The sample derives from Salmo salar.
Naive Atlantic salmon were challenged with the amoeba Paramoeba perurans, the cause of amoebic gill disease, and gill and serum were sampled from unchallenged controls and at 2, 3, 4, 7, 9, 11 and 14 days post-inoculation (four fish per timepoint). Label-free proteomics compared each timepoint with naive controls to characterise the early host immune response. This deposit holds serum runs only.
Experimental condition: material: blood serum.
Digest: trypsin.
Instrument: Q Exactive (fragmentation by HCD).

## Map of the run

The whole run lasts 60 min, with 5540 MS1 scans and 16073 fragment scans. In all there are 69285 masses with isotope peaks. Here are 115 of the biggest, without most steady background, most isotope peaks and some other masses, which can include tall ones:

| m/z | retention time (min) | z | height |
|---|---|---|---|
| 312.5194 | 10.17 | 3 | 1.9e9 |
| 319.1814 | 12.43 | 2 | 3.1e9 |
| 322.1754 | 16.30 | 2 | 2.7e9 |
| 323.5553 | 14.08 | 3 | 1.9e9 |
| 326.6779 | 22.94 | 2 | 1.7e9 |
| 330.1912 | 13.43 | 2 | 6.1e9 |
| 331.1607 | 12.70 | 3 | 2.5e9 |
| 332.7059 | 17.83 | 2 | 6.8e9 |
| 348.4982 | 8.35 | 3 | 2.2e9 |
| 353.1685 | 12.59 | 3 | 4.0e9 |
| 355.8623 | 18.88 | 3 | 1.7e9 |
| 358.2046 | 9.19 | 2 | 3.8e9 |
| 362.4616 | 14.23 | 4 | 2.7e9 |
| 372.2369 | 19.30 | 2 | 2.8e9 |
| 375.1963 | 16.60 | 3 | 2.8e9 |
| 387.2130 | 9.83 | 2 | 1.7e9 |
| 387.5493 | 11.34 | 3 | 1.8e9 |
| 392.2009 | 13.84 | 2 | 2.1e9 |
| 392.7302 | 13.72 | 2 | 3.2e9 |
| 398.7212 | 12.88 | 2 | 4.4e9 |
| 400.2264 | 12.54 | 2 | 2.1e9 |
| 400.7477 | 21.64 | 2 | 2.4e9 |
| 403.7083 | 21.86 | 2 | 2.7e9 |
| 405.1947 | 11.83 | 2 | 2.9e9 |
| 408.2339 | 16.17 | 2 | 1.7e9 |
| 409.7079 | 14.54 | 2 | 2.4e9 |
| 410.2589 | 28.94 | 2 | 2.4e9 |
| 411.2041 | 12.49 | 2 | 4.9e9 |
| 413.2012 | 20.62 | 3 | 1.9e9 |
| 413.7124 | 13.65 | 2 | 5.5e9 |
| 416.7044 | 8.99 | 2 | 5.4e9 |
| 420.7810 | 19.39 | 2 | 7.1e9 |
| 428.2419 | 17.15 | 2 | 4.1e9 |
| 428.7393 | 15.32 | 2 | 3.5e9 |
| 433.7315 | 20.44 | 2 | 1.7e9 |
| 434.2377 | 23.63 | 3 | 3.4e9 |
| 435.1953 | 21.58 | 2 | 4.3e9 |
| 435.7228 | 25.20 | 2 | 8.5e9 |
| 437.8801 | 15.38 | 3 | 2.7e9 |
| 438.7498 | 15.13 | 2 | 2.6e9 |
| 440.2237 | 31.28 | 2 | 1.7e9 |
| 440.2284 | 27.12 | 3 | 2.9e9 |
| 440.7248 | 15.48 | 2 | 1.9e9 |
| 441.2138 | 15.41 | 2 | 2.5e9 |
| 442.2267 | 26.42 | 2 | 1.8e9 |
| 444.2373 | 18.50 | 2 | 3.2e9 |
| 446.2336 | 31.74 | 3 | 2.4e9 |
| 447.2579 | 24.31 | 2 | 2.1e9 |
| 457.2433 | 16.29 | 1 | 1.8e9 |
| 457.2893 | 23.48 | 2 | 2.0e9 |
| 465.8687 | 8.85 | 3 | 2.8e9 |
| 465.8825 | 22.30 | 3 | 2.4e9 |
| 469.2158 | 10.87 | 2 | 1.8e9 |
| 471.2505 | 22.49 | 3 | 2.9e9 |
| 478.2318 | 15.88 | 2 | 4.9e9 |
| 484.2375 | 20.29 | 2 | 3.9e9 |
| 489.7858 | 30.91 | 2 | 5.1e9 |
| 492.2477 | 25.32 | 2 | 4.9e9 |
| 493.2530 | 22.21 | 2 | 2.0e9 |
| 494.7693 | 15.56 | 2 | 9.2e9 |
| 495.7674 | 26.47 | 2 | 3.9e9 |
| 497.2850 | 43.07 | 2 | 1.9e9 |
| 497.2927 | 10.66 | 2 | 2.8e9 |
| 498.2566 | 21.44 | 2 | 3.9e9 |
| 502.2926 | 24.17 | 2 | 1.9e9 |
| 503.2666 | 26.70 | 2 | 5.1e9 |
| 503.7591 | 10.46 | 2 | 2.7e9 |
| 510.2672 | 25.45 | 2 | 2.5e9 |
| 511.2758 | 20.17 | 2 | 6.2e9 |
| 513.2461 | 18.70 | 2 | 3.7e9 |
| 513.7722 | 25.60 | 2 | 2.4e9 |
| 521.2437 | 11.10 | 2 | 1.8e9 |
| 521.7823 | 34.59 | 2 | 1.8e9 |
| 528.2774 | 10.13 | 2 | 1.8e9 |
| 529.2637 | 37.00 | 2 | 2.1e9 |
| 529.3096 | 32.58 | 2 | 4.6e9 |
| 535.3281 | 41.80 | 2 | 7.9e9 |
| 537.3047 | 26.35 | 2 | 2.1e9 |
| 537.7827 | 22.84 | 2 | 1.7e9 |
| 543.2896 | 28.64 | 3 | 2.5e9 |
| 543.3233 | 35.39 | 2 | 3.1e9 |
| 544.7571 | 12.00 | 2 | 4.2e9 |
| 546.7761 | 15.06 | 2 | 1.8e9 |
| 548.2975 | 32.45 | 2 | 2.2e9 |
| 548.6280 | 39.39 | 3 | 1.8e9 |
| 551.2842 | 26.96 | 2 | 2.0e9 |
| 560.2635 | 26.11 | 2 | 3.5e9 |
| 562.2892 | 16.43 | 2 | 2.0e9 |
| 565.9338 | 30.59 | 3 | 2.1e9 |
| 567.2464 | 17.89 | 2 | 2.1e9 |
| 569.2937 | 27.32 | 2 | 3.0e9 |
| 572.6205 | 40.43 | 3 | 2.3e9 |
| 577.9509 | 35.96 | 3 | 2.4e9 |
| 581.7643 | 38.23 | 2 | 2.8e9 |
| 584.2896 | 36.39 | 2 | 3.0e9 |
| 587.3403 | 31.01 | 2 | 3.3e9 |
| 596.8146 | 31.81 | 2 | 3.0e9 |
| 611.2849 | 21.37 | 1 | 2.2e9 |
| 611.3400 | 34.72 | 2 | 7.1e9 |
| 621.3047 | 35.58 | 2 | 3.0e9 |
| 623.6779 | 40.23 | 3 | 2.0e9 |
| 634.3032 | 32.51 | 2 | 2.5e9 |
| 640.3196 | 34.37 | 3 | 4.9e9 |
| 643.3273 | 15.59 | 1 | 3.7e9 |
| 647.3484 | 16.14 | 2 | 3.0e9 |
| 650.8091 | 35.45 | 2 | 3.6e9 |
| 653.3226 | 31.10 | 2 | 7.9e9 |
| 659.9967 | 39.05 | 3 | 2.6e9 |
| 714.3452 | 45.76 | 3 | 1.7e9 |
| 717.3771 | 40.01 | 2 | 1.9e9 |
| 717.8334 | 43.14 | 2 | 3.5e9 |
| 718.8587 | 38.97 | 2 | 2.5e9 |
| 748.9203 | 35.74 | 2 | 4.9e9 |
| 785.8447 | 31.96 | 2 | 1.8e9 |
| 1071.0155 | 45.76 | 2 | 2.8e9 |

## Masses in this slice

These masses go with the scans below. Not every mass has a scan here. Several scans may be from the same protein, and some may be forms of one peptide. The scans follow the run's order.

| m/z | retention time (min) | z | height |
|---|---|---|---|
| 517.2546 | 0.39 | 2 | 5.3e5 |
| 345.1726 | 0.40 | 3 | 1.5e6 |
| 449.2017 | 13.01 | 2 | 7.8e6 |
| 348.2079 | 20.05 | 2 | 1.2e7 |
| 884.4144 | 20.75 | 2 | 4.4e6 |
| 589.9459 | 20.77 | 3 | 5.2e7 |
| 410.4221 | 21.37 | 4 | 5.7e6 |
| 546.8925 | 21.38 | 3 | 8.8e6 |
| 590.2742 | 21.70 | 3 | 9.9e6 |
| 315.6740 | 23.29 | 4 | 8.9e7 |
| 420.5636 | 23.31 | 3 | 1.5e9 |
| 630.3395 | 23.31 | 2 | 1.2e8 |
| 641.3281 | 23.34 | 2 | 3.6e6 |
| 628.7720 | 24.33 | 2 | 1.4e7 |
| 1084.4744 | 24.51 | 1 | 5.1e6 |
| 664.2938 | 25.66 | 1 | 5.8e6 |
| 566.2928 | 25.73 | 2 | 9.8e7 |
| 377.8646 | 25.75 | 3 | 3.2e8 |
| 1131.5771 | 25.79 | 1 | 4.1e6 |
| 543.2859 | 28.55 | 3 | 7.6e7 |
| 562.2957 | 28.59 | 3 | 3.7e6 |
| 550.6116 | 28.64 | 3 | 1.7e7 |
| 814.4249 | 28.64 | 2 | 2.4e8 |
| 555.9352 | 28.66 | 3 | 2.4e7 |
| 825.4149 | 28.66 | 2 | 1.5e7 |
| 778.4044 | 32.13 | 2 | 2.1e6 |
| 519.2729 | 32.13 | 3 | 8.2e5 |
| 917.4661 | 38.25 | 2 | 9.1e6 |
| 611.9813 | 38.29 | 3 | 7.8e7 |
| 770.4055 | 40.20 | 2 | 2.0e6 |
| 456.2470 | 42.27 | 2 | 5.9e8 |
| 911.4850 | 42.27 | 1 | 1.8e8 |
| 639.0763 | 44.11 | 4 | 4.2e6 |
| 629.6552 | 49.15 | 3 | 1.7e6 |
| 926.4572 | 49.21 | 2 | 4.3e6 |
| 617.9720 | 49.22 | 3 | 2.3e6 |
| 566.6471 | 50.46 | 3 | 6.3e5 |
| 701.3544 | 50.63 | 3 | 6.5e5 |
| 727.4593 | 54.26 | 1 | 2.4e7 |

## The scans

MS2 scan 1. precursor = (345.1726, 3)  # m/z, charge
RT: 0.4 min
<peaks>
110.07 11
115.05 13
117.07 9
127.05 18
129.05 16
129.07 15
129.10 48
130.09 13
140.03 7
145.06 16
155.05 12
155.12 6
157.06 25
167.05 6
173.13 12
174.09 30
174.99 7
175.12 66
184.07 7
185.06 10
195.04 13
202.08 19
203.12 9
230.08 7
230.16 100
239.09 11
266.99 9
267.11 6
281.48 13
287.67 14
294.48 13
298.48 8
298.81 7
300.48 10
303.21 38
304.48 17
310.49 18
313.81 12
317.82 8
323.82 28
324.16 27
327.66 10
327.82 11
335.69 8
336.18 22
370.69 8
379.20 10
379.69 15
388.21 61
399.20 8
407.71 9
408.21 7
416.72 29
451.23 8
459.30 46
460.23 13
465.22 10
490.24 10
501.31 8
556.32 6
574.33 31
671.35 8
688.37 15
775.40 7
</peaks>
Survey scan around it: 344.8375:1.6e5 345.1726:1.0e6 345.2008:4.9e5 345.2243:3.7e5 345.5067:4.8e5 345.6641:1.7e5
Explained peaks:
m/z 175.12: y1
m/z 303.21: y2
m/z 459.30: y4
m/z 230.16: y4++
m/z 574.33: y5
m/z 287.67: y5++
m/z 688.37: y6
m/z 775.40: y7
m/z 388.21: y7++
m/z 416.72: y8++
m/z 460.23: y9++
m/z 202.08: b2
m/z 556.32: y5-H2O
m/z 671.35: y6-NH3
m/z 335.69: y6-H2O++
m/z 336.18: y6-NH3++
m/z 379.20: y7-H2O++
m/z 379.69: y7-NH3++
m/z 407.71: y8-H2O++
m/z 408.21: y8-NH3++
m/z 451.23: y9-H2O++
m/z 184.07: b2-H2O
m/z 185.06: b2-NH3
m/z 174.09: a2
m/z 117.07: int SG-CO
m/z 127.05: int SG-H2O
m/z 145.06: int SG
m/z 230.08: int ND
Putative peptide: NSGSNDGVKR
Estimated probability: 99%

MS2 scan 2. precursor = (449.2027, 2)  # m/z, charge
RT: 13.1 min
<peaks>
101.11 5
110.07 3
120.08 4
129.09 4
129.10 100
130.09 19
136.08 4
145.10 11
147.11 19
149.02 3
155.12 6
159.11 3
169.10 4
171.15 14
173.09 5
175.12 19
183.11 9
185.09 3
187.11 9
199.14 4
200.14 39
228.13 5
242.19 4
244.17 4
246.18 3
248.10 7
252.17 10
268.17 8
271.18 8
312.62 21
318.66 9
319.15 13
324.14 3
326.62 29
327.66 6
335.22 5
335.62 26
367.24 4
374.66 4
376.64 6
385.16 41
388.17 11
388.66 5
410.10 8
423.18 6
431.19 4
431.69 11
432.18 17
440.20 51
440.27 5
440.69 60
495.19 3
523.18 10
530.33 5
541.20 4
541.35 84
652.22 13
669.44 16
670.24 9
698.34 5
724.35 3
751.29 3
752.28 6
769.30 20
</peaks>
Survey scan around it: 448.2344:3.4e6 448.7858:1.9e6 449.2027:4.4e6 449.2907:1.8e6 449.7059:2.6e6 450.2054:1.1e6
Explained peaks: no ion series assigned
Putative peptide: no peptide assigned

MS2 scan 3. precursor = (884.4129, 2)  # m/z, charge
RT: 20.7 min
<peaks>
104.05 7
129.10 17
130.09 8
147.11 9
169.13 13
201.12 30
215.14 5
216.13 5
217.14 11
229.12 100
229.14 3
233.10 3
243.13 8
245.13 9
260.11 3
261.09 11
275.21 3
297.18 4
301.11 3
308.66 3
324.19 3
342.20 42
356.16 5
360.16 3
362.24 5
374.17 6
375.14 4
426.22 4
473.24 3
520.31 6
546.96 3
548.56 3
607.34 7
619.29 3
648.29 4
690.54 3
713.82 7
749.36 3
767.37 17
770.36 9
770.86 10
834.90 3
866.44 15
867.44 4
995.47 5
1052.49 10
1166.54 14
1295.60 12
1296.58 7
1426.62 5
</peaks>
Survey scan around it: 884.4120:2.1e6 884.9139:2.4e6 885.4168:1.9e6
Explained peaks:
m/z 147.11: y1
m/z 275.21: y2
m/z 362.24: y3
m/z 520.31: y5
m/z 607.34: y6
m/z 767.37: y7
m/z 866.44: y8
m/z 995.47: y9
m/z 1052.49: y10
m/z 1166.54: y11
m/z 1295.60: y12
m/z 648.29: y12++
m/z 1426.62: y13
m/z 713.82: y13++
m/z 770.36: y14++
m/z 229.12: b2
m/z 342.20: b3
m/z 473.24: b4
m/z 129.10: y1-H2O
m/z 130.09: y1-NH3
m/z 749.36: y7-H2O
m/z 324.19: b3-H2O
m/z 201.12: a2
m/z 215.14: int EL-CO
m/z 216.13: int SK
m/z 217.14: int LM-CO
m/z 233.10: int ME-CO
m/z 243.13: int EL
m/z 245.13: int LM
m/z 260.11: int VC[+57.0215]
m/z 261.09: int ME
m/z 301.11: int ENG
m/z 356.16: int ELM-H2O
m/z 374.17: int ELM
m/z 375.14: int MEN
m/z 104.05: immonium M
m/z 770.86: y14++ M+1
Putative peptide: VELMENGEVC[+57.0215]SSASKK
Estimated probability: 99%

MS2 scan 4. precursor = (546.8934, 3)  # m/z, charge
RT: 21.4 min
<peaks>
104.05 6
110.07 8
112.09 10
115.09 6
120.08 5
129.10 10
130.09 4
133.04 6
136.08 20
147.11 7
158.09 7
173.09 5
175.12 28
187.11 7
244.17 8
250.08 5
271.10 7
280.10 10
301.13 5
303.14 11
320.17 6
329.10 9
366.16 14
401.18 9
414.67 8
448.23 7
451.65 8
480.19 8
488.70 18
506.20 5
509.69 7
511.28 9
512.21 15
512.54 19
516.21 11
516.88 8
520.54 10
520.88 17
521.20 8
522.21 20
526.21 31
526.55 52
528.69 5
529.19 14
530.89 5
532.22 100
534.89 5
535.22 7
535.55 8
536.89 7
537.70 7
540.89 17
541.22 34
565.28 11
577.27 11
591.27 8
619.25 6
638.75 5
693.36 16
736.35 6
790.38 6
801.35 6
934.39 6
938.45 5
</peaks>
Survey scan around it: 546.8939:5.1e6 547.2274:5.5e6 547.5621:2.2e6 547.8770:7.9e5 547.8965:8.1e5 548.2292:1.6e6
Explained peaks:
m/z 175.12: y1
m/z 565.28: y5
m/z 320.17: b2
m/z 448.23: b3
m/z 577.27: b4
m/z 790.38: b6
m/z 537.70: b8++
m/z 638.75: b10++
m/z 158.09: y1-NH3
m/z 303.14: b2-NH3
m/z 528.69: b8-H2O++
m/z 529.19: b8-NH3++
m/z 540.89: prec-H2O+++
m/z 541.22: prec-NH3+++
m/z 104.05: immonium M
m/z 112.09: immonium R-NH3
m/z 136.08: immonium Y
Putative peptide: YRQEVNMDAMSTR, carrying a calcium ion in place of two protons (+37.947 Da) at an undetermined site
Estimated probability: 90%

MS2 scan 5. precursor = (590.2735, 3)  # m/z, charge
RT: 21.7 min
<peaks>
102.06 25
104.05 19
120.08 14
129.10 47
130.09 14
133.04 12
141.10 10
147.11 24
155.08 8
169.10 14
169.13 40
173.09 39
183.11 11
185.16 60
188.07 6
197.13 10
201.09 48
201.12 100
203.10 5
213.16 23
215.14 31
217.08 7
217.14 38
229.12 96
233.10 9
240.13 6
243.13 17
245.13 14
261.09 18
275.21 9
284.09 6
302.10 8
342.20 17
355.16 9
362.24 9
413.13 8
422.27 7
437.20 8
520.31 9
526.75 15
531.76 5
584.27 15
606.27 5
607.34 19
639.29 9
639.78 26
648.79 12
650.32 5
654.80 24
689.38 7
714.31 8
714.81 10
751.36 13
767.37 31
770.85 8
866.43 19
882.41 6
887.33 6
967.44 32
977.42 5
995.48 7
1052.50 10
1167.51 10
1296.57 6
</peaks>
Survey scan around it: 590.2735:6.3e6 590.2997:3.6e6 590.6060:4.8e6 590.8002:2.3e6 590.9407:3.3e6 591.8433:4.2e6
Relative to scan 3, this peptide measures about 0.99 Da heavier. Recurring here: scan 3's y2, y3, y5, y6, y7, y8, y9 and y10. Shifted by that mass, divided by the ion's charge: scan 3's y12 to 1296.57, y12++ to 648.79, y13++ to 714.31, y14++ to 770.85.
Explained peaks:
m/z 147.11: y1
m/z 275.21: y2
m/z 362.24: y3
m/z 520.31: y5
m/z 607.34: y6
m/z 767.37: y7
m/z 866.43: y8
m/z 995.48: y9
m/z 1052.50: y10
m/z 526.75: y10++
m/z 584.27: y11++
m/z 1296.57: y12
m/z 648.79: y12++
m/z 714.31: y13++
m/z 770.85: y14++
m/z 229.12: b2
m/z 342.20: b3
m/z 129.10: y1-H2O
m/z 130.09: y1-NH3
m/z 639.78: y12-H2O++
m/z 201.12: a2
m/z 215.14: int EL-CO
m/z 217.14: int LM-CO
m/z 233.10: int ME-CO
m/z 243.13: int EL
m/z 245.13: int LM
m/z 261.09: int ME
m/z 284.09: int EN[+0.9840]G-H2O
m/z 302.10: int EN[+0.9840]G
m/z 102.06: immonium E
m/z 104.05: immonium M
m/z 133.04: immonium C(cam)
m/z 714.81: y13++ M+1
Putative peptide: VELMEN[+0.9840]GEVC[+57.0215]SSASKK
Estimated probability: 99%

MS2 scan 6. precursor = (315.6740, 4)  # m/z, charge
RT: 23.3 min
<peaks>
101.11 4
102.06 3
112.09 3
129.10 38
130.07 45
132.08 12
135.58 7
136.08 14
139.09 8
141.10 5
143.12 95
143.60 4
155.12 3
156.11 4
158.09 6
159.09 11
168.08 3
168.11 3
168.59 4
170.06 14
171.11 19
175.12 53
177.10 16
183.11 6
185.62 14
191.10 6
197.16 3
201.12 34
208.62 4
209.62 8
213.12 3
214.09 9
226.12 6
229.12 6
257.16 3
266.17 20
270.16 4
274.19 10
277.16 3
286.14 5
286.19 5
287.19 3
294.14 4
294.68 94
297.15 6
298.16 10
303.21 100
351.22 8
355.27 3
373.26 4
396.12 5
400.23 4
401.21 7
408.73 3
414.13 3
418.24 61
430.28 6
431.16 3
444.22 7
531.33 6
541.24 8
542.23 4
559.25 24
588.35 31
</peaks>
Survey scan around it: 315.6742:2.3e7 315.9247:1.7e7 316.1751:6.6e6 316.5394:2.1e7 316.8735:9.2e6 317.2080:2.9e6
Explained peaks:
m/z 175.12: y1
m/z 303.21: y2
m/z 418.24: y3
m/z 209.62: y3++
m/z 531.33: y4
m/z 266.17: y4++
m/z 588.35: y5
m/z 294.68: y5++
m/z 351.22: y6++
m/z 408.73: y7++
m/z 158.09: b2++
m/z 444.22: b3
m/z 559.25: b4
m/z 286.19: y2-NH3
m/z 143.60: y2-NH3++
m/z 400.23: y3-H2O
m/z 401.21: y3-NH3
m/z 257.16: y4-H2O++
m/z 298.16: b2-NH3
m/z 541.24: b4-H2O
m/z 101.11: a1
m/z 287.19: a2
m/z 143.12: int IG-CO
m/z 171.11: int IG
m/z 201.12: int DI-CO
m/z 229.12: int DI
m/z 286.14: int DIG
m/z 431.16: int WED
m/z 102.06: immonium E
m/z 112.09: immonium R-NH3
m/z 159.09: immonium W
Putative peptide: KWEDIGLDKR
Estimated probability: 99%

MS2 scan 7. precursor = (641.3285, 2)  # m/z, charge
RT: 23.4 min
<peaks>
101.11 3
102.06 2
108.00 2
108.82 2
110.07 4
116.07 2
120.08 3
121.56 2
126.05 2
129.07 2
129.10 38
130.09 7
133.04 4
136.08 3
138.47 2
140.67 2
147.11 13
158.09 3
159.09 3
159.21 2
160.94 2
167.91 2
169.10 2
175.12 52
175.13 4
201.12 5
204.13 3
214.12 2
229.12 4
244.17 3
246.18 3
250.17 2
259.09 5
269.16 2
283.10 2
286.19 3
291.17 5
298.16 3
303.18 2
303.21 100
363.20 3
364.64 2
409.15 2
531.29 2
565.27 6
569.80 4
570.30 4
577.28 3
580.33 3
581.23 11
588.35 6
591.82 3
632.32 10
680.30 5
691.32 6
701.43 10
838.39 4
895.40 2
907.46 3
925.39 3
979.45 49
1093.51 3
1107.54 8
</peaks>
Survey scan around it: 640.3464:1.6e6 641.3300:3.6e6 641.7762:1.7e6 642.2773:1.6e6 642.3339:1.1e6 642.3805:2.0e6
Compared with scan 6, this peptide measures about 21.98 Da heavier. Shared peaks include that scan's y1, y2 and y5. Shifted by that mass: scan 6's b4 to 581.23.
Explained peaks:
m/z 175.12: y1
m/z 303.21: y2
m/z 588.35: y5
m/z 701.43: y6
m/z 577.28: y9++
m/z 581.23: b4
m/z 979.45: b8
m/z 1107.54: b9
m/z 158.09: y1-NH3
m/z 286.19: y2-NH3
m/z 298.16: b2-NH3
m/z 101.11: a1
m/z 632.32: prec-H2O++
m/z 201.12: int DI-CO
m/z 229.12: int DI
m/z 159.09: immonium W
Putative peptide: KWEDIGLDKR with a sodium ion in place of a proton (+21.982 Da); the site is not settled
Estimated probability: 90%

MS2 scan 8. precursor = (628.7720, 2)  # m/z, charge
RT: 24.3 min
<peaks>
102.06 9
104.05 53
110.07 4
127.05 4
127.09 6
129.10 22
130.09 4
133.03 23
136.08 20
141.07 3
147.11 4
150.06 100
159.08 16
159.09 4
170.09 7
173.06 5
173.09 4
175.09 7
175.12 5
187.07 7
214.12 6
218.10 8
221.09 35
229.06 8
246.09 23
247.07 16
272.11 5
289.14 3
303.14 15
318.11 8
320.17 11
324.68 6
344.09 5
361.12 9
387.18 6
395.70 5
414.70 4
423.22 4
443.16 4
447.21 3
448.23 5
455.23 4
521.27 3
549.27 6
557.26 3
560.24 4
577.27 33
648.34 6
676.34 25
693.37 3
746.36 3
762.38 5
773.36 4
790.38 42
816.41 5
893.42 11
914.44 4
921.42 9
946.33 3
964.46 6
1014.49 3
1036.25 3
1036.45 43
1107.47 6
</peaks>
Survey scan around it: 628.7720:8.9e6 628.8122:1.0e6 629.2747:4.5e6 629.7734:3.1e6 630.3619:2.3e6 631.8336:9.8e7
Relative to scan 4, this peptide measures about 382.13 Da lighter. The peaks in common include scan 4's b2, b3, b4 and b6.
Explained peaks:
m/z 150.06: y1
m/z 221.09: y2
m/z 320.17: b2
m/z 448.23: b3
m/z 577.27: b4
m/z 676.34: b5
m/z 790.38: b6
m/z 395.70: b6++
m/z 921.42: b7
m/z 1036.45: b8
m/z 318.11: y3-H2O
m/z 303.14: b2-NH3
m/z 560.24: b4-NH3
m/z 773.36: b6-NH3
m/z 387.18: b6-NH3++
m/z 549.27: a4
m/z 762.38: a6
m/z 893.42: a7
m/z 159.08: int DA-CO
m/z 187.07: int DA
m/z 214.12: int VN
m/z 218.10: int NM-CO
m/z 246.09: int NM
m/z 247.07: int MD
m/z 361.12: int NMD
m/z 102.06: immonium E
m/z 104.05: immonium M
m/z 136.08: immonium Y
Putative peptide: YRQEVNMDAM
Estimated probability: 99%

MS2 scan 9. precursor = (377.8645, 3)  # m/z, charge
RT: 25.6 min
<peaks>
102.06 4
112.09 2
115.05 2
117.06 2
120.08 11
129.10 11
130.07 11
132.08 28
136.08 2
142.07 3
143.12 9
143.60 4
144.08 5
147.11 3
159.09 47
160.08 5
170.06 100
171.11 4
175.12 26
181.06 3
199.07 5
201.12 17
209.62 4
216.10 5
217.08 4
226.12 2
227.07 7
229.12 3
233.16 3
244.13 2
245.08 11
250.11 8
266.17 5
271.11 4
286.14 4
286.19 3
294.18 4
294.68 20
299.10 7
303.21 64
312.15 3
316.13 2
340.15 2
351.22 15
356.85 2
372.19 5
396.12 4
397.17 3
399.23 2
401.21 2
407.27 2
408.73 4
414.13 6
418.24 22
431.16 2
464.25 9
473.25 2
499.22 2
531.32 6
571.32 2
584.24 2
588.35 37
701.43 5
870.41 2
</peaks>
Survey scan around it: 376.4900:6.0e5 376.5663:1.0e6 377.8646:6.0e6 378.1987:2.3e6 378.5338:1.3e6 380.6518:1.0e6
Compared with scan 6, the neutral mass is about 128.10 Da lighter. The peaks in common include scan 6's y3, y3++, y4, y4++, y5, y5++, y6++ and y7++. Moved by the same mass: scan 6's b3 to 316.13 (b2 here), b4 to 431.16 (b3 here).
Explained peaks:
m/z 175.12: y1
m/z 303.21: y2
m/z 418.24: y3
m/z 209.62: y3++
m/z 531.32: y4
m/z 266.17: y4++
m/z 588.35: y5
m/z 294.68: y5++
m/z 701.43: y6
m/z 351.22: y6++
m/z 408.73: y7++
m/z 473.25: y8++
m/z 316.13: b2
m/z 431.16: b3
m/z 286.19: y2-NH3
m/z 143.60: y2-NH3++
m/z 401.21: y3-NH3
m/z 571.32: y5-NH3
m/z 464.25: y8-H2O++
m/z 372.19: prec-NH3+++
m/z 143.12: int IG-CO
m/z 171.11: int IG
m/z 201.12: int DI-CO
m/z 217.08: int ED-CO
m/z 227.07: int ED-H2O
m/z 229.12: int DI
m/z 244.13: int DK
m/z 245.08: int ED
m/z 286.14: int DIG
m/z 399.23: int DIGL
m/z 102.06: immonium E
m/z 112.09: immonium R-NH3
m/z 159.09: immonium W
Putative peptide: WEDIGLDKR
Estimated probability: 99%

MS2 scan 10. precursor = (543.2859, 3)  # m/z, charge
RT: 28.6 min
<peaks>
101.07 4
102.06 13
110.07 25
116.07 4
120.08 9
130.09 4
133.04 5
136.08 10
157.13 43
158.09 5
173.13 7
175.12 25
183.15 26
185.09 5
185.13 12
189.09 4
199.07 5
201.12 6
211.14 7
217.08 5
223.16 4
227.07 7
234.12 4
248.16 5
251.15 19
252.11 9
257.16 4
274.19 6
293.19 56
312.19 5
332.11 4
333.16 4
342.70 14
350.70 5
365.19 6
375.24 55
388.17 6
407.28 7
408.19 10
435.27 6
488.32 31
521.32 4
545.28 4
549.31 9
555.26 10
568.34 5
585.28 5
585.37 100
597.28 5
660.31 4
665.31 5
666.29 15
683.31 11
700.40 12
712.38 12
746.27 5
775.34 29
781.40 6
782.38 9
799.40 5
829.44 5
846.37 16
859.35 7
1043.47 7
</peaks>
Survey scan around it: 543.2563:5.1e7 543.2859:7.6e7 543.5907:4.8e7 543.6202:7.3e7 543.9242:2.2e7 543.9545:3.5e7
Explained peaks:
m/z 175.12: y1
m/z 274.19: y2
m/z 375.24: y3
m/z 488.32: y4
m/z 585.37: y5
m/z 293.19: y5++
m/z 700.40: y6
m/z 350.70: y6++
m/z 829.44: y7
m/z 185.13: b2
m/z 435.27: b4
m/z 549.31: b5
m/z 712.38: b6
m/z 799.40: b7
m/z 1043.47: b9
m/z 158.09: y1-NH3
m/z 257.16: y2-NH3
m/z 568.34: y5-NH3
m/z 781.40: b7-H2O
m/z 782.38: b7-NH3
m/z 157.13: a2
m/z 407.28: a4
m/z 521.32: a5
m/z 173.13: int TV-CO
m/z 183.15: int PI-CO
m/z 189.09: int SE-CO
m/z 199.07: int SE-H2O
m/z 201.12: int TV
m/z 211.14: int PI
m/z 217.08: int SE
m/z 223.16: int LH-CO
m/z 251.15: int LH
m/z 252.11: int HN
m/z 312.19: int PIT
m/z 332.11: int SED
m/z 365.19: int LHN
m/z 102.06: immonium E
m/z 110.07: immonium H
m/z 136.08: immonium Y
Putative peptide: AILHNYSEDPITVR
Estimated probability: 99%
Likely co-fragmented peptide: RPGSFDDAVQFC[+57.0215]TK [z=3] - y2 248.16, y3 408.19, b5 545.28, y4 555.26, b6 660.31, y5 683.31, b7 775.34, b8 846.37

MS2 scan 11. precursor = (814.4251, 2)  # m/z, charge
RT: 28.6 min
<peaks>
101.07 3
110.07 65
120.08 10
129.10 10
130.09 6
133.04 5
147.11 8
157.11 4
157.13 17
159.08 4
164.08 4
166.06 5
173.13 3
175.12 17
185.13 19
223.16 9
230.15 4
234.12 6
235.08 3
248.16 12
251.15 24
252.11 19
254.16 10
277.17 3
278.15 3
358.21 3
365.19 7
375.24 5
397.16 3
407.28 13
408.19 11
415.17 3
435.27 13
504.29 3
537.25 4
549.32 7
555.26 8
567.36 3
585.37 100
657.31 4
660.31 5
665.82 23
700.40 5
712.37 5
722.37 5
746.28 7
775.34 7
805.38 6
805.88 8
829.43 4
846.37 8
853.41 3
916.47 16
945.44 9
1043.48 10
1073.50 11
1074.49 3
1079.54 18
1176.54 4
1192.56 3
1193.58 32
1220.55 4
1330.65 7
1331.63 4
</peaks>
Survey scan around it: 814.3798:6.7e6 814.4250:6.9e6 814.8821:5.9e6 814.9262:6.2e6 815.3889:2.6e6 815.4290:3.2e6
Same neutral mass as scan 10, in a different charge state and at about the same time. The peaks in common include scan 10's b5, b6, b9, y1, y3, y5, y6 and y7.
Explained peaks:
m/z 175.12: y1
m/z 375.24: y3
m/z 585.37: y5
m/z 700.40: y6
m/z 829.43: y7
m/z 916.47: y8
m/z 1079.54: y9
m/z 1193.58: y10
m/z 1330.65: y11
m/z 665.82: y11++
m/z 722.37: y12++
m/z 185.13: b2
m/z 435.27: b4
m/z 549.32: b5
m/z 712.37: b6
m/z 1043.48: b9
m/z 157.11: y1-H2O
m/z 358.21: y3-NH3
m/z 567.36: y5-H2O
m/z 657.31: y11-NH3++
m/z 157.13: a2
m/z 407.28: a4
m/z 223.16: int LH-CO
m/z 251.15: int LH
m/z 252.11: int HN
m/z 365.19: int LHN
m/z 415.17: int HNY
m/z 110.07: immonium H
Putative peptide: AILHNYSEDPITVR
Estimated probability: 99%
Likely co-fragmented peptide: RPGSFDDAVQFC[+57.0215]TK [z=2] - y1 147.11, y2 248.16, b2 254.16, y3 408.19, y4 555.26, b6 660.31, b7 775.34, b8 846.37, b9 945.44, b10 1073.50

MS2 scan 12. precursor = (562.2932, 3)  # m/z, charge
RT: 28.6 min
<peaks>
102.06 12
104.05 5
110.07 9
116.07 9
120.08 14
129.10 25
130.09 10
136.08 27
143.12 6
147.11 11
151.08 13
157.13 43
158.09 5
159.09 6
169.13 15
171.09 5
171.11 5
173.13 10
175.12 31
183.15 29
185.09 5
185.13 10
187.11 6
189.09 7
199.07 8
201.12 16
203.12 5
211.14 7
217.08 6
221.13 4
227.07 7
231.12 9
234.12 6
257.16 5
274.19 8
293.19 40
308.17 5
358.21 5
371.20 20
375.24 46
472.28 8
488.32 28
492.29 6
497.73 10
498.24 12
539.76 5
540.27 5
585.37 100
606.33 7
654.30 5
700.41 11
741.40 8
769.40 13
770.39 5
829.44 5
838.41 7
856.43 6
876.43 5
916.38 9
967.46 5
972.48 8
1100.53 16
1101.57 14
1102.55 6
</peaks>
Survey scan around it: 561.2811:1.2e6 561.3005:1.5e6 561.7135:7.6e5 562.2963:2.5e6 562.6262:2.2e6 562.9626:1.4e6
Compared with scan 10, the neutral mass is about 57.02 Da heavier. The peaks in common include that scan's y1, y2, y3, y4, y5, y5++, y6 and y7. Moved by the same mass: scan 10's b4 to 492.29, b5 to 606.33, b6 to 769.40, b7 to 856.43.
Explained peaks:
m/z 175.12: y1
m/z 274.19: y2
m/z 375.24: y3
m/z 488.32: y4
m/z 585.37: y5
m/z 293.19: y5++
m/z 700.41: y6
m/z 829.44: y7
m/z 540.27: y9++
m/z 185.13: b2
m/z 492.29: b4
m/z 606.33: b5
m/z 769.40: b6
m/z 856.43: b7
m/z 158.09: y1-NH3
m/z 257.16: y2-NH3
m/z 358.21: y3-NH3
m/z 838.41: b7-H2O
m/z 967.46: b8-H2O
m/z 157.13: a2
m/z 741.40: a6
m/z 173.13: int TV-CO
m/z 183.15: int PI-CO
m/z 189.09: int SE-CO
m/z 199.07: int SE-H2O
m/z 201.12: int TV
m/z 211.14: int PI
m/z 217.08: int SE
m/z 308.17: int LH[+57.0215]
m/z 102.06: immonium E
m/z 110.07: immonium H
m/z 136.08: immonium Y
Putative peptide: AILH[+57.0215]NYSEDPITVR
Estimated probability: 65%
Lower-ranked matches: [+57.0215]-AILHNYSEDPITVR (5%)

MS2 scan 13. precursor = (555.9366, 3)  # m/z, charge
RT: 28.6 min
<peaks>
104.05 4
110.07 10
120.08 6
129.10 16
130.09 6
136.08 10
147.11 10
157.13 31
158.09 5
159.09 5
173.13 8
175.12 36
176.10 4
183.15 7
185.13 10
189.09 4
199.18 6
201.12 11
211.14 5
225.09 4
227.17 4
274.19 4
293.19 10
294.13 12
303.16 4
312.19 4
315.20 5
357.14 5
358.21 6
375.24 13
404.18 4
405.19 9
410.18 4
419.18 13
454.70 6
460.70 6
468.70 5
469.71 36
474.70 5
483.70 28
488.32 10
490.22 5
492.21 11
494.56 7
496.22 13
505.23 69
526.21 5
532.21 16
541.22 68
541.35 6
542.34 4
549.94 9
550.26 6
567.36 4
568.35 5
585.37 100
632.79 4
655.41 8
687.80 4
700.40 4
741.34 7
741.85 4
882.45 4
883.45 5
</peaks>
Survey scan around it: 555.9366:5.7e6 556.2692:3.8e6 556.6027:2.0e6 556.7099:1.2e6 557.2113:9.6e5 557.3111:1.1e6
Explained peaks: no ion series assigned
Putative peptide: unidentified

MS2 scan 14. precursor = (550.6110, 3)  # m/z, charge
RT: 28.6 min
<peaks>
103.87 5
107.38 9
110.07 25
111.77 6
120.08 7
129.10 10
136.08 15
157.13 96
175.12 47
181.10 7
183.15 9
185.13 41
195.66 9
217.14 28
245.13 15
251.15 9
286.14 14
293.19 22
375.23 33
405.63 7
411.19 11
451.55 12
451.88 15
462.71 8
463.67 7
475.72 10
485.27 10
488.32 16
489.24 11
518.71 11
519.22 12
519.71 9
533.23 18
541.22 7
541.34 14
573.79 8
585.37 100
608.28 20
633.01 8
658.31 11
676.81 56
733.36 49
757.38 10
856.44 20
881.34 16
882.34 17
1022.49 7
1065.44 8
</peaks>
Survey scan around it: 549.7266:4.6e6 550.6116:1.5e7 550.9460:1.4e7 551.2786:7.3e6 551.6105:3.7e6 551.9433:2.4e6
Compared with scan 10, this peptide measures about 21.98 Da heavier. The peaks in common include scan 10's b2, y1, y3, y4, y5 and y5++.
Explained peaks:
m/z 175.12: y1
m/z 375.23: y3
m/z 488.32: y4
m/z 585.37: y5
m/z 293.19: y5++
m/z 608.28: y10++
m/z 676.81: y11++
m/z 451.55: y11+++
m/z 733.36: y12++
m/z 489.24: y12+++
m/z 185.13: b2
m/z 475.72: b8++
m/z 533.23: b9++
m/z 157.13: a2
m/z 251.15: int LH
m/z 110.07: immonium H
m/z 136.08: immonium Y
m/z 451.88: y11+++ M+1
Putative peptide: AILHNYSEDPITVR with a sodium ion in place of a proton (+21.982 Da); the site is not settled
Estimated probability: 90%

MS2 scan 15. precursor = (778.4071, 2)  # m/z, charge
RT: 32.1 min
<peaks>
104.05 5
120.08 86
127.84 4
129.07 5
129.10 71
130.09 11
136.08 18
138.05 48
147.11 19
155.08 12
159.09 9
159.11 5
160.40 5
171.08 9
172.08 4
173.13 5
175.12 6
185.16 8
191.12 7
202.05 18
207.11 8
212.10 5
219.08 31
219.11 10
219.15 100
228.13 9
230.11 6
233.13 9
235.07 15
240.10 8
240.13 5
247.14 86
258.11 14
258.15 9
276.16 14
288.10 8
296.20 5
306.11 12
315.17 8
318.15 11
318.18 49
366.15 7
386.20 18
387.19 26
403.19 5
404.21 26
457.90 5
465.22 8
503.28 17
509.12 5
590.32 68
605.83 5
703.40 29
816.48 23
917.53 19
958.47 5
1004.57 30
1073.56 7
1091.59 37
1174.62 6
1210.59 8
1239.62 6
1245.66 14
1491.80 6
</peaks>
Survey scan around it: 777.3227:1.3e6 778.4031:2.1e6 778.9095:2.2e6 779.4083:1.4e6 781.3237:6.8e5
Explained peaks:
m/z 147.11: y1
m/z 276.16: y2
m/z 404.21: y3
m/z 503.28: y4
m/z 590.32: y5
m/z 703.40: y6
m/z 816.48: y7
m/z 917.53: y8
m/z 1004.57: y9
m/z 1091.59: y10
m/z 247.14: b2
m/z 318.18: b3
m/z 465.22: b4
m/z 129.10: y1-H2O
m/z 130.09: y1-NH3
m/z 258.15: y2-H2O
m/z 386.20: y3-H2O
m/z 387.19: y3-NH3
m/z 1245.66: y12-CH4SO
m/z 219.15: a2
m/z 191.12: int FA-CO
m/z 219.08: int AM[+15.9949]
m/z 219.11: int FA
m/z 228.13: int VQ
m/z 230.11: int QE-CO
m/z 235.07: int M[+15.9949]S
m/z 240.10: int QE-H2O
m/z 258.11: int QE
m/z 288.10: int AM[+15.9949]S-H2O
m/z 306.11: int AM[+15.9949]S
m/z 315.17: int SVQ
m/z 366.15: int FAM[+15.9949]
m/z 104.05: immonium M
m/z 120.08: immonium F
Putative peptide: VFAM[+15.9949]SSTLISVQEK
Estimated probability: 99%

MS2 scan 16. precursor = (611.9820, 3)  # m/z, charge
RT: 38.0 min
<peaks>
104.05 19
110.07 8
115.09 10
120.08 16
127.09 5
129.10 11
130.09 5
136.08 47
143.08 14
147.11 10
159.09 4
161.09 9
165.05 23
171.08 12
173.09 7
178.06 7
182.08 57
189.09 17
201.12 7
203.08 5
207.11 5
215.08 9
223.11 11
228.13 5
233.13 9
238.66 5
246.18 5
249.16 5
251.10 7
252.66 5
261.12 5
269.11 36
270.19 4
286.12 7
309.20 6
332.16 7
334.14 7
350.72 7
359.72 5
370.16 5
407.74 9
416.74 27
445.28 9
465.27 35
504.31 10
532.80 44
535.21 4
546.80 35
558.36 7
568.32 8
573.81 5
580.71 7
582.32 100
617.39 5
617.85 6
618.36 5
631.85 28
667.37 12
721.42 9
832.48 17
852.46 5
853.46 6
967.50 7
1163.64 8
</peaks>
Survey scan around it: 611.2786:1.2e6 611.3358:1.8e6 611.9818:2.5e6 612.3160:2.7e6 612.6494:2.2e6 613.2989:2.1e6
Explained peaks:
m/z 182.08: y1
m/z 269.11: y2
m/z 370.16: y3
m/z 270.19: b2
m/z 504.31: b4
m/z 252.66: b4++
m/z 617.39: b5
m/z 309.20: b5++
m/z 359.72: b6++
m/z 832.48: b7
m/z 416.74: b7++
m/z 465.27: b8++
m/z 546.80: b9++
m/z 1163.64: b10
m/z 582.32: b10++
m/z 631.85: b11++
m/z 667.37: b12++
m/z 251.10: y2-H2O
m/z 127.09: b2-NH3++
m/z 350.72: b6-H2O++
m/z 407.74: b7-H2O++
m/z 573.81: b10-NH3++
m/z 161.09: int TS-CO
m/z 171.08: int TS-H2O
m/z 189.09: int TS
m/z 203.08: int AM
m/z 233.13: int PY-CO
m/z 261.12: int PY
m/z 332.16: int PYA
m/z 104.05: immonium M
m/z 110.07: immonium H
m/z 136.08: immonium Y
Putative peptide: RLPHLTNPYAVAMTSY
Estimated probability: 99%

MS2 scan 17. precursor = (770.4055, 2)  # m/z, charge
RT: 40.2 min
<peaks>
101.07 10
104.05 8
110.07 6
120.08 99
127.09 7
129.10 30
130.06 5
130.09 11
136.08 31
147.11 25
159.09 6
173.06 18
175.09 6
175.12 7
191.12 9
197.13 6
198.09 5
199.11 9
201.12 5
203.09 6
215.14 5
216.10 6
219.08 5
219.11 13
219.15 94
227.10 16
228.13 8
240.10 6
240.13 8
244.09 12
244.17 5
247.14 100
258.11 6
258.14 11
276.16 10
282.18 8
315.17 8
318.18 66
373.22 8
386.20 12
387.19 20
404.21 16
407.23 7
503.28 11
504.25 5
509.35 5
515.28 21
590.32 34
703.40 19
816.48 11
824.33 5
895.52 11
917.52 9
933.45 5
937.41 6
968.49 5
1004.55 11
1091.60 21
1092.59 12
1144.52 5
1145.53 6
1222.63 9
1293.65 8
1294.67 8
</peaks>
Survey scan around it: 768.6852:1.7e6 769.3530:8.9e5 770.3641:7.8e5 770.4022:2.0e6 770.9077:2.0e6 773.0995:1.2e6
Compared with scan 15, the neutral mass is about 16.00 Da lighter. Recurring here: scan 15's y3, y4, y5, y6, y7, y8, y9 and y10.
Explained peaks:
m/z 147.11: y1
m/z 276.16: y2
m/z 404.21: y3
m/z 503.28: y4
m/z 590.32: y5
m/z 703.40: y6
m/z 816.48: y7
m/z 917.52: y8
m/z 1004.55: y9
m/z 1091.60: y10
m/z 1222.63: y11
m/z 247.14: b2
m/z 318.18: b3
m/z 129.10: y1-H2O
m/z 130.09: y1-NH3
m/z 258.14: y2-H2O
m/z 386.20: y3-H2O
m/z 387.19: y3-NH3
m/z 219.15: a2
m/z 175.09: int AM-CO
m/z 191.12: int FA-CO
m/z 197.13: int TL-H2O
m/z 201.12: int IS
m/z 203.09: int AM
m/z 215.14: int TL
m/z 219.08: int MS
m/z 219.11: int FA
m/z 228.13: int VQ
m/z 240.10: int QE-H2O
m/z 258.11: int QE
m/z 315.17: int SVQ
m/z 101.07: immonium Q
m/z 104.05: immonium M
m/z 120.08: immonium F
Putative peptide: VFAMSSTLISVQEK
Estimated probability: 99%

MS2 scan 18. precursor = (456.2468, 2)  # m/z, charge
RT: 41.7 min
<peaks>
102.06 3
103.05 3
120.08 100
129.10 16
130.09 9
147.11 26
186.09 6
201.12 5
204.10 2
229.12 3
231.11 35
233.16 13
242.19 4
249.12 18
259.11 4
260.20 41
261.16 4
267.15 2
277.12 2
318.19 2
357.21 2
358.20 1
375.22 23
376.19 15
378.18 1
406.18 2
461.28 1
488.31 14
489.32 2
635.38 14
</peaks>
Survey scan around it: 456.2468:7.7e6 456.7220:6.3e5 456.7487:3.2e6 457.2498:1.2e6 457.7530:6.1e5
Explained peaks:
m/z 147.11: y1
m/z 260.20: y2
m/z 375.22: y3
m/z 488.31: y4
m/z 635.38: y5
m/z 318.19: y5++
m/z 277.12: b2
m/z 129.10: y1-H2O
m/z 130.09: y1-NH3
m/z 242.19: y2-H2O
m/z 357.21: y3-H2O
m/z 358.20: y3-NH3
m/z 259.11: b2-H2O
m/z 406.18: b3-H2O
m/z 102.06: a1
m/z 249.12: a2
m/z 201.12: int ID-CO
m/z 229.12: int ID
m/z 233.16: int FI-CO
m/z 261.16: int FI
m/z 376.19: int FID
m/z 120.08: immonium F
Putative peptide: EFFIDLK
Estimated probability: 99%

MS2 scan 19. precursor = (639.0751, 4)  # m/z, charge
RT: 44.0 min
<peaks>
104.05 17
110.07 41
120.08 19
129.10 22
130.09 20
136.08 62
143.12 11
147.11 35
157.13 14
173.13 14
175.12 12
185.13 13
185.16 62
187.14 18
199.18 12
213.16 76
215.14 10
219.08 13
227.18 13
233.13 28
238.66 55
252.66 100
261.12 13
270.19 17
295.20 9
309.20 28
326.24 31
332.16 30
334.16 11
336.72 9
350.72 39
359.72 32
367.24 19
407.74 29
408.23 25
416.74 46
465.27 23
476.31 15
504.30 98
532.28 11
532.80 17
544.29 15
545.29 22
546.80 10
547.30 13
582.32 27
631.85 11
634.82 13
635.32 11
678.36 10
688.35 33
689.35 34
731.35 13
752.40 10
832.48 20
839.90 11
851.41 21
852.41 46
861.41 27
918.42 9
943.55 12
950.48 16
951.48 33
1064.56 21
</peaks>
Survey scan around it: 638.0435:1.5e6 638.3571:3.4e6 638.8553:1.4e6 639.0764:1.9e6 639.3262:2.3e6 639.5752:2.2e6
Explained peaks: no ion series assigned
Putative peptide: not identified

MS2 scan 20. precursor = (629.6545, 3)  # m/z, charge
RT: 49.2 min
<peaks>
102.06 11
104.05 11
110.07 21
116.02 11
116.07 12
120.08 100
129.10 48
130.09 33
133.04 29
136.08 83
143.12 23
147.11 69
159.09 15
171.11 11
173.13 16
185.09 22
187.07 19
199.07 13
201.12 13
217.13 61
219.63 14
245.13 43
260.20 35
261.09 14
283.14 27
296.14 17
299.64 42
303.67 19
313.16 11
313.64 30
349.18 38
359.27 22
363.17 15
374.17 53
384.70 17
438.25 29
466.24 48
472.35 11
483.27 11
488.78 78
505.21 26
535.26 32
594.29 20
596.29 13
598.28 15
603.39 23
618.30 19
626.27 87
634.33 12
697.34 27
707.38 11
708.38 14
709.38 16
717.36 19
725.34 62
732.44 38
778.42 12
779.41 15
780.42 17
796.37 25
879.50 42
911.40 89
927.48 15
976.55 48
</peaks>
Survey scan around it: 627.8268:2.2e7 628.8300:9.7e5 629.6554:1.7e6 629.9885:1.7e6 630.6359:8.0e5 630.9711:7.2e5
Explained peaks:
m/z 147.11: y1
m/z 260.20: y2
m/z 359.27: y3
m/z 472.35: y4
m/z 603.39: y5
m/z 732.44: y6
m/z 879.50: y7
m/z 976.55: y8
m/z 488.78: y8++
m/z 296.14: b2
m/z 466.24: b4
m/z 626.27: b5
m/z 313.64: b5++
m/z 725.34: b6
m/z 363.17: b6++
m/z 796.37: b7
m/z 911.40: b8
m/z 129.10: y1-H2O
m/z 130.09: y1-NH3
m/z 438.25: a4
m/z 598.28: a5
m/z 697.34: a6
m/z 143.12: int GI-CO
m/z 171.11: int GI
m/z 187.07: int AD
m/z 217.13: int PF-CO
m/z 245.13: int PF
m/z 261.09: int EM
m/z 374.17: int PFE
m/z 505.21: int PFEM
m/z 618.30: int PFEMI
m/z 717.36: int PFEMIV
m/z 102.06: immonium E
m/z 104.05: immonium M
m/z 110.07: immonium H
m/z 120.08: immonium F
m/z 133.04: immonium C(cam)
Putative peptide: TH[+57.0215]GIC[+57.0215]VADPFEMIVLK
Estimated probability: 65%
Lower-ranked matches: [+57.0215]-THGIC[+57.0215]VADPFEMIVLK (10%)

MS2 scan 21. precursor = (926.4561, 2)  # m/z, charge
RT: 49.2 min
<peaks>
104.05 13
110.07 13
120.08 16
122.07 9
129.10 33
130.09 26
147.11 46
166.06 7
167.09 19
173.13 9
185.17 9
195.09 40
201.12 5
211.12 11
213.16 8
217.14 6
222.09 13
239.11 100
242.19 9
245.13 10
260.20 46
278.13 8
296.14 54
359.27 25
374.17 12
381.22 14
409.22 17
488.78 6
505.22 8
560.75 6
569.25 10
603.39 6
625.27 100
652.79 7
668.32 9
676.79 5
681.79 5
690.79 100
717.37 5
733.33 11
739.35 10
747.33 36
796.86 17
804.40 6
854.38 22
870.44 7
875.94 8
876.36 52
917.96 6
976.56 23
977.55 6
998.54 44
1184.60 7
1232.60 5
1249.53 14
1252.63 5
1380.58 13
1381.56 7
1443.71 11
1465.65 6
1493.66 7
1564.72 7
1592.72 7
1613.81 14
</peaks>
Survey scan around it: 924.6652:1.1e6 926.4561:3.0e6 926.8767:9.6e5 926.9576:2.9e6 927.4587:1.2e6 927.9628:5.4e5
Explained peaks:
m/z 147.11: y1
m/z 260.20: y2
m/z 359.27: y3
m/z 603.39: y5
m/z 976.56: y8
m/z 488.78: y8++
m/z 1184.60: y10
m/z 1443.71: y12
m/z 1613.81: y14
m/z 875.94: y15++
m/z 239.11: b2
m/z 296.14: b3
m/z 409.22: b4
m/z 569.25: b5
m/z 668.32: b6
m/z 739.35: b7
m/z 876.36: b8
m/z 560.75: b10++
m/z 1249.53: b11
m/z 625.27: b11++
m/z 1380.58: b12
m/z 690.79: b12++
m/z 1493.66: b13
m/z 747.33: b13++
m/z 1592.72: b14
m/z 796.86: b14++
m/z 129.10: y1-H2O
m/z 130.09: y1-NH3
m/z 242.19: y2-H2O
m/z 278.13: b3-H2O
m/z 681.79: b12-H2O++
m/z 211.12: a2
m/z 381.22: a4
m/z 1564.72: a14
m/z 917.96: prec-NH3++
m/z 167.09: int HG-CO
m/z 185.17: int IV-CO
m/z 195.09: int HG
m/z 213.16: int IV
m/z 217.14: int MI-CO
m/z 245.13: int MI
m/z 374.17: int PFE
m/z 505.22: int PFEM
m/z 717.37: int PFEMIV
m/z 104.05: immonium M
m/z 110.07: immonium H
m/z 120.08: immonium F
Putative peptide: THGIC[+57.0215]VADPFEMIVLK and a sodium ion in place of a proton (+21.982 Da), position not fixed by the fragments
Estimated probability: 90%

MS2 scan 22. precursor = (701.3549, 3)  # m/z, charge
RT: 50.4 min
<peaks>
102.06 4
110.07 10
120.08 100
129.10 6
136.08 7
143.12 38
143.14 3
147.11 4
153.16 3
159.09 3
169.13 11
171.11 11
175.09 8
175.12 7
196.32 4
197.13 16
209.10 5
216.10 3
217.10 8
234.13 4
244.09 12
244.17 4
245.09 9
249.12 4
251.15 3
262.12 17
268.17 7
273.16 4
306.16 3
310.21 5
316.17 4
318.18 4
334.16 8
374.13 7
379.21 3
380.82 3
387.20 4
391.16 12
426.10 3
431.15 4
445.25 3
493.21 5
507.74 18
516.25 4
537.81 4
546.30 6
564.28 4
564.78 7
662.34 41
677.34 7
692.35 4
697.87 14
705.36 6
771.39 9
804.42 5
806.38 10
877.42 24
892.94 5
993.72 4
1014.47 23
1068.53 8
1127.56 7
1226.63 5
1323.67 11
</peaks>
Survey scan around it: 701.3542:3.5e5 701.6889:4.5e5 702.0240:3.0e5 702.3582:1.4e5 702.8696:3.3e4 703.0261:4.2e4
Explained peaks:
m/z 175.12: y1
m/z 445.25: y4
m/z 546.30: y5
m/z 677.34: y6
m/z 806.38: y7
m/z 877.42: y8
m/z 1014.47: y9
m/z 507.74: y9++
m/z 1127.56: y10
m/z 564.28: y10++
m/z 1226.63: y11
m/z 1323.67: y12
m/z 662.34: y12++
m/z 697.87: y13++
m/z 771.39: y14++
m/z 892.94: y16++
m/z 171.11: b2
m/z 318.18: b3
m/z 143.12: a2
m/z 169.13: int PV-CO
m/z 197.13: int PV
m/z 209.10: int HA
m/z 216.10: int NE-CO
m/z 234.13: int FN-CO
m/z 244.09: int NE
m/z 251.15: int IH
m/z 262.12: int FN
m/z 268.17: int APV
m/z 310.21: int PVI
m/z 316.17: int FAP
m/z 391.16: int FNE
m/z 102.06: immonium E
m/z 110.07: immonium H
m/z 120.08: immonium F
Putative peptide: GIFNEFAPVIHAEMTGNVR
Estimated probability: 99%

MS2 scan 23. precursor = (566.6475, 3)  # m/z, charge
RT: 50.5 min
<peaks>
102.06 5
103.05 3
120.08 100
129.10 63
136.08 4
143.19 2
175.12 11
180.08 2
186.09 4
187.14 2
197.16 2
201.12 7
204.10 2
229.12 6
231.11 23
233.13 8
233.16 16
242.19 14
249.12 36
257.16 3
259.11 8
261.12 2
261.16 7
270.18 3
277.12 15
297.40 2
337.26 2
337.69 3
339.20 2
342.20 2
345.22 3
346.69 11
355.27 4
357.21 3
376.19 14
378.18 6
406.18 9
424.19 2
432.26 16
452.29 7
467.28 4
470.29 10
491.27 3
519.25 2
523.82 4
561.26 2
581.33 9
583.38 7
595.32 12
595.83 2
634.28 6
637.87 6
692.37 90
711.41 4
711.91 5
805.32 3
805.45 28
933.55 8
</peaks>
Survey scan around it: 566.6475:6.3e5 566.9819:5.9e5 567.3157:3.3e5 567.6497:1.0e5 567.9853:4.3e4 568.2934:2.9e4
Relative to scan 18, this peptide measures about 786.44 Da heavier. Recurring here: that scan's b2. Shifted by that mass, divided by the ion's charge: that scan's y1 to 933.55 (y8 here), y5++ to 711.41 (y12++ here).
Explained peaks:
m/z 175.12: y1
m/z 345.22: y3
m/z 432.26: y4
m/z 595.32: y5
m/z 692.37: y6
m/z 346.69: y6++
m/z 805.45: y7
m/z 933.55: y8
m/z 467.28: y8++
m/z 523.82: y9++
m/z 581.33: y10++
m/z 637.87: y11++
m/z 711.41: y12++
m/z 277.12: b2
m/z 424.19: b3
m/z 257.16: y2-NH3
m/z 337.69: y6-H2O++
m/z 259.11: b2-H2O
m/z 406.18: b3-H2O
m/z 519.25: b4-H2O
m/z 634.28: b5-H2O
m/z 102.06: a1
m/z 249.12: a2
m/z 201.12: int ID-CO
m/z 229.12: int ID
m/z 233.13: int PY-CO
m/z 233.16: int FI-CO
m/z 242.19: int LK
m/z 261.12: int PY
m/z 261.16: int FI
m/z 342.20: int IDL
m/z 355.27: int LKL
m/z 357.21: int DLK
m/z 376.19: int FID
m/z 470.29: int IDLK
m/z 120.08: immonium F
m/z 136.08: immonium Y
m/z 711.91: y12++ M+1
Putative peptide: EFFIDLKLPYSAVR
Estimated probability: 99%

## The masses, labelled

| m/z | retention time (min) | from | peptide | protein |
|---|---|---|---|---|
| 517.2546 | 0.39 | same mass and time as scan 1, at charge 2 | NSGSNDGVKR | Complement C3 (A0A1S3QRL5) |
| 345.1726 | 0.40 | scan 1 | NSGSNDGVKR | Complement C3 (A0A1S3QRL5) |
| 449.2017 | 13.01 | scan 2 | unknown | - |
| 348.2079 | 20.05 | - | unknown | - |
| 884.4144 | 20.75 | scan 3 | VELMENGEVC[+57.0215]SSASKK | Complement C3 (A0A1S3QRL5) |
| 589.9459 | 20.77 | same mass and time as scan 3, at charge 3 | VELMENGEVC[+57.0215]SSASKK | Complement C3 (A0A1S3QRL5) |
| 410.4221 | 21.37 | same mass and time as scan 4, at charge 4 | YRQEVNMDAMSTR with a calcium ion in place of two protons (+37.947 Da) (unlocalised) | Complement C3 (A0A1S3QRL5) |
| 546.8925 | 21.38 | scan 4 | YRQEVNMDAMSTR + a calcium ion in place of two protons (+37.947 Da) (site open) | Complement C3 (A0A1S3QRL5) |
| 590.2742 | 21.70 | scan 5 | VELMEN[+0.9840]GEVC[+57.0215]SSASKK | Complement C3 (A0A1S3QRL5) |
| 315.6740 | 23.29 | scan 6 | KWEDIGLDKR | Complement C3 (A0A1S3QRL5) |
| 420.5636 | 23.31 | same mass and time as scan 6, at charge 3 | KWEDIGLDKR | Complement C3 (A0A1S3QRL5) |
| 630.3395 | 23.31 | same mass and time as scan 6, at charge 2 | KWEDIGLDKR | Complement C3 (A0A1S3QRL5) |
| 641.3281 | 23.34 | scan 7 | KWEDIGLDKR + a sodium ion in place of a proton (+21.982 Da) (site open) | Complement C3 (A0A1S3QRL5) |
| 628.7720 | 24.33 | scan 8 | YRQEVNMDAM | Complement C3 (A0A1S3QRL5) |
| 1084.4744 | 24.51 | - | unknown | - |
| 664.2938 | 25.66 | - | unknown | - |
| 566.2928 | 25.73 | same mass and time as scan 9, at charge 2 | WEDIGLDKR | Complement C3 (A0A1S3QRL5) |
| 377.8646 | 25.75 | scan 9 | WEDIGLDKR | Complement C3 (A0A1S3QRL5) |
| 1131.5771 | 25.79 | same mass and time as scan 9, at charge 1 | WEDIGLDKR | Complement C3 (A0A1S3QRL5) |
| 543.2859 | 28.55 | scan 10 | AILHNYSEDPITVR | Complement C3 (A0A1S3QRL5) |
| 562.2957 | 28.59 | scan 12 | AILH[+57.0215]NYSEDPITVR (uncertain) | Complement C3 (A0A1S3QRL5), if the peptide is right |
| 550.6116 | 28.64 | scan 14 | AILHNYSEDPITVR, carrying a sodium ion in place of a proton (+21.982 Da) at an undetermined site | Complement C3 (A0A1S3QRL5) |
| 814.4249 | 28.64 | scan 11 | AILHNYSEDPITVR | Complement C3 (A0A1S3QRL5) |
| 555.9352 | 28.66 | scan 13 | unknown | - |
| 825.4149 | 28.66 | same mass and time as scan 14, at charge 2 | AILHNYSEDPITVR, carrying a sodium ion in place of a proton (+21.982 Da) at an undetermined site | Complement C3 (A0A1S3QRL5) |
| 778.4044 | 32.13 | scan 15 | VFAM[+15.9949]SSTLISVQEK | Complement C3 (A0A1S3QRL5) |
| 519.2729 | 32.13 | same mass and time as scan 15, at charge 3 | VFAM[+15.9949]SSTLISVQEK | Complement C3 (A0A1S3QRL5) |
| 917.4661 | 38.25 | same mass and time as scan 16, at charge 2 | RLPHLTNPYAVAMTSY | Complement C3 (A0A1S3QRL5) |
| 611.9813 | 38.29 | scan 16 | RLPHLTNPYAVAMTSY | Complement C3 (A0A1S3QRL5) |
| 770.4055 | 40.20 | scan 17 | VFAMSSTLISVQEK | Complement C3 (A0A1S3QRL5) |
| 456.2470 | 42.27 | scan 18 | EFFIDLK | Complement C3 (A0A1S3QRL5) |
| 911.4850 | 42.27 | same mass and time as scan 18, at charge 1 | EFFIDLK | Complement C3 (A0A1S3QRL5) |
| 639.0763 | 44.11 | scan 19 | unknown | - |
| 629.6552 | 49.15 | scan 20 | TH[+57.0215]GIC[+57.0215]VADPFEMIVLK (uncertain) | Complement C3 (A0A1S3QRL5), if the peptide is right |
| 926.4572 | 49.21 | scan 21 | THGIC[+57.0215]VADPFEMIVLK with a sodium ion in place of a proton (+21.982 Da) (unlocalised) | Complement C3 (A0A1S3QRL5) |
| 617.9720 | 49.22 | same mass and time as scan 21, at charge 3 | THGIC[+57.0215]VADPFEMIVLK + a sodium ion in place of a proton (+21.982 Da) (site open) | Complement C3 (A0A1S3QRL5) |
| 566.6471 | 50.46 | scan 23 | EFFIDLKLPYSAVR | Complement C3 (A0A1S3QRL5) |
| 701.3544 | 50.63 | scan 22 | GIFNEFAPVIHAEMTGNVR | Complement C3 (A0A1S3QRL5) |
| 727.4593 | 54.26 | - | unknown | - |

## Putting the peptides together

- Scans 1, 3, 4, 5, 6, 7, 8, 9, 10, 11, 14, 15, 16, 17, 18, 21, 22 and 23: 13 peptides of Complement C3 (LOC106595495, A0A1S3QRL5). These scans cover residues 817-846, 854-883, 886-898, 922-931, 1035-1044, 1087-1100, 1118-1136 and 1180-1195 of its 1664 residues. Scans 12 and 20 may belong here too.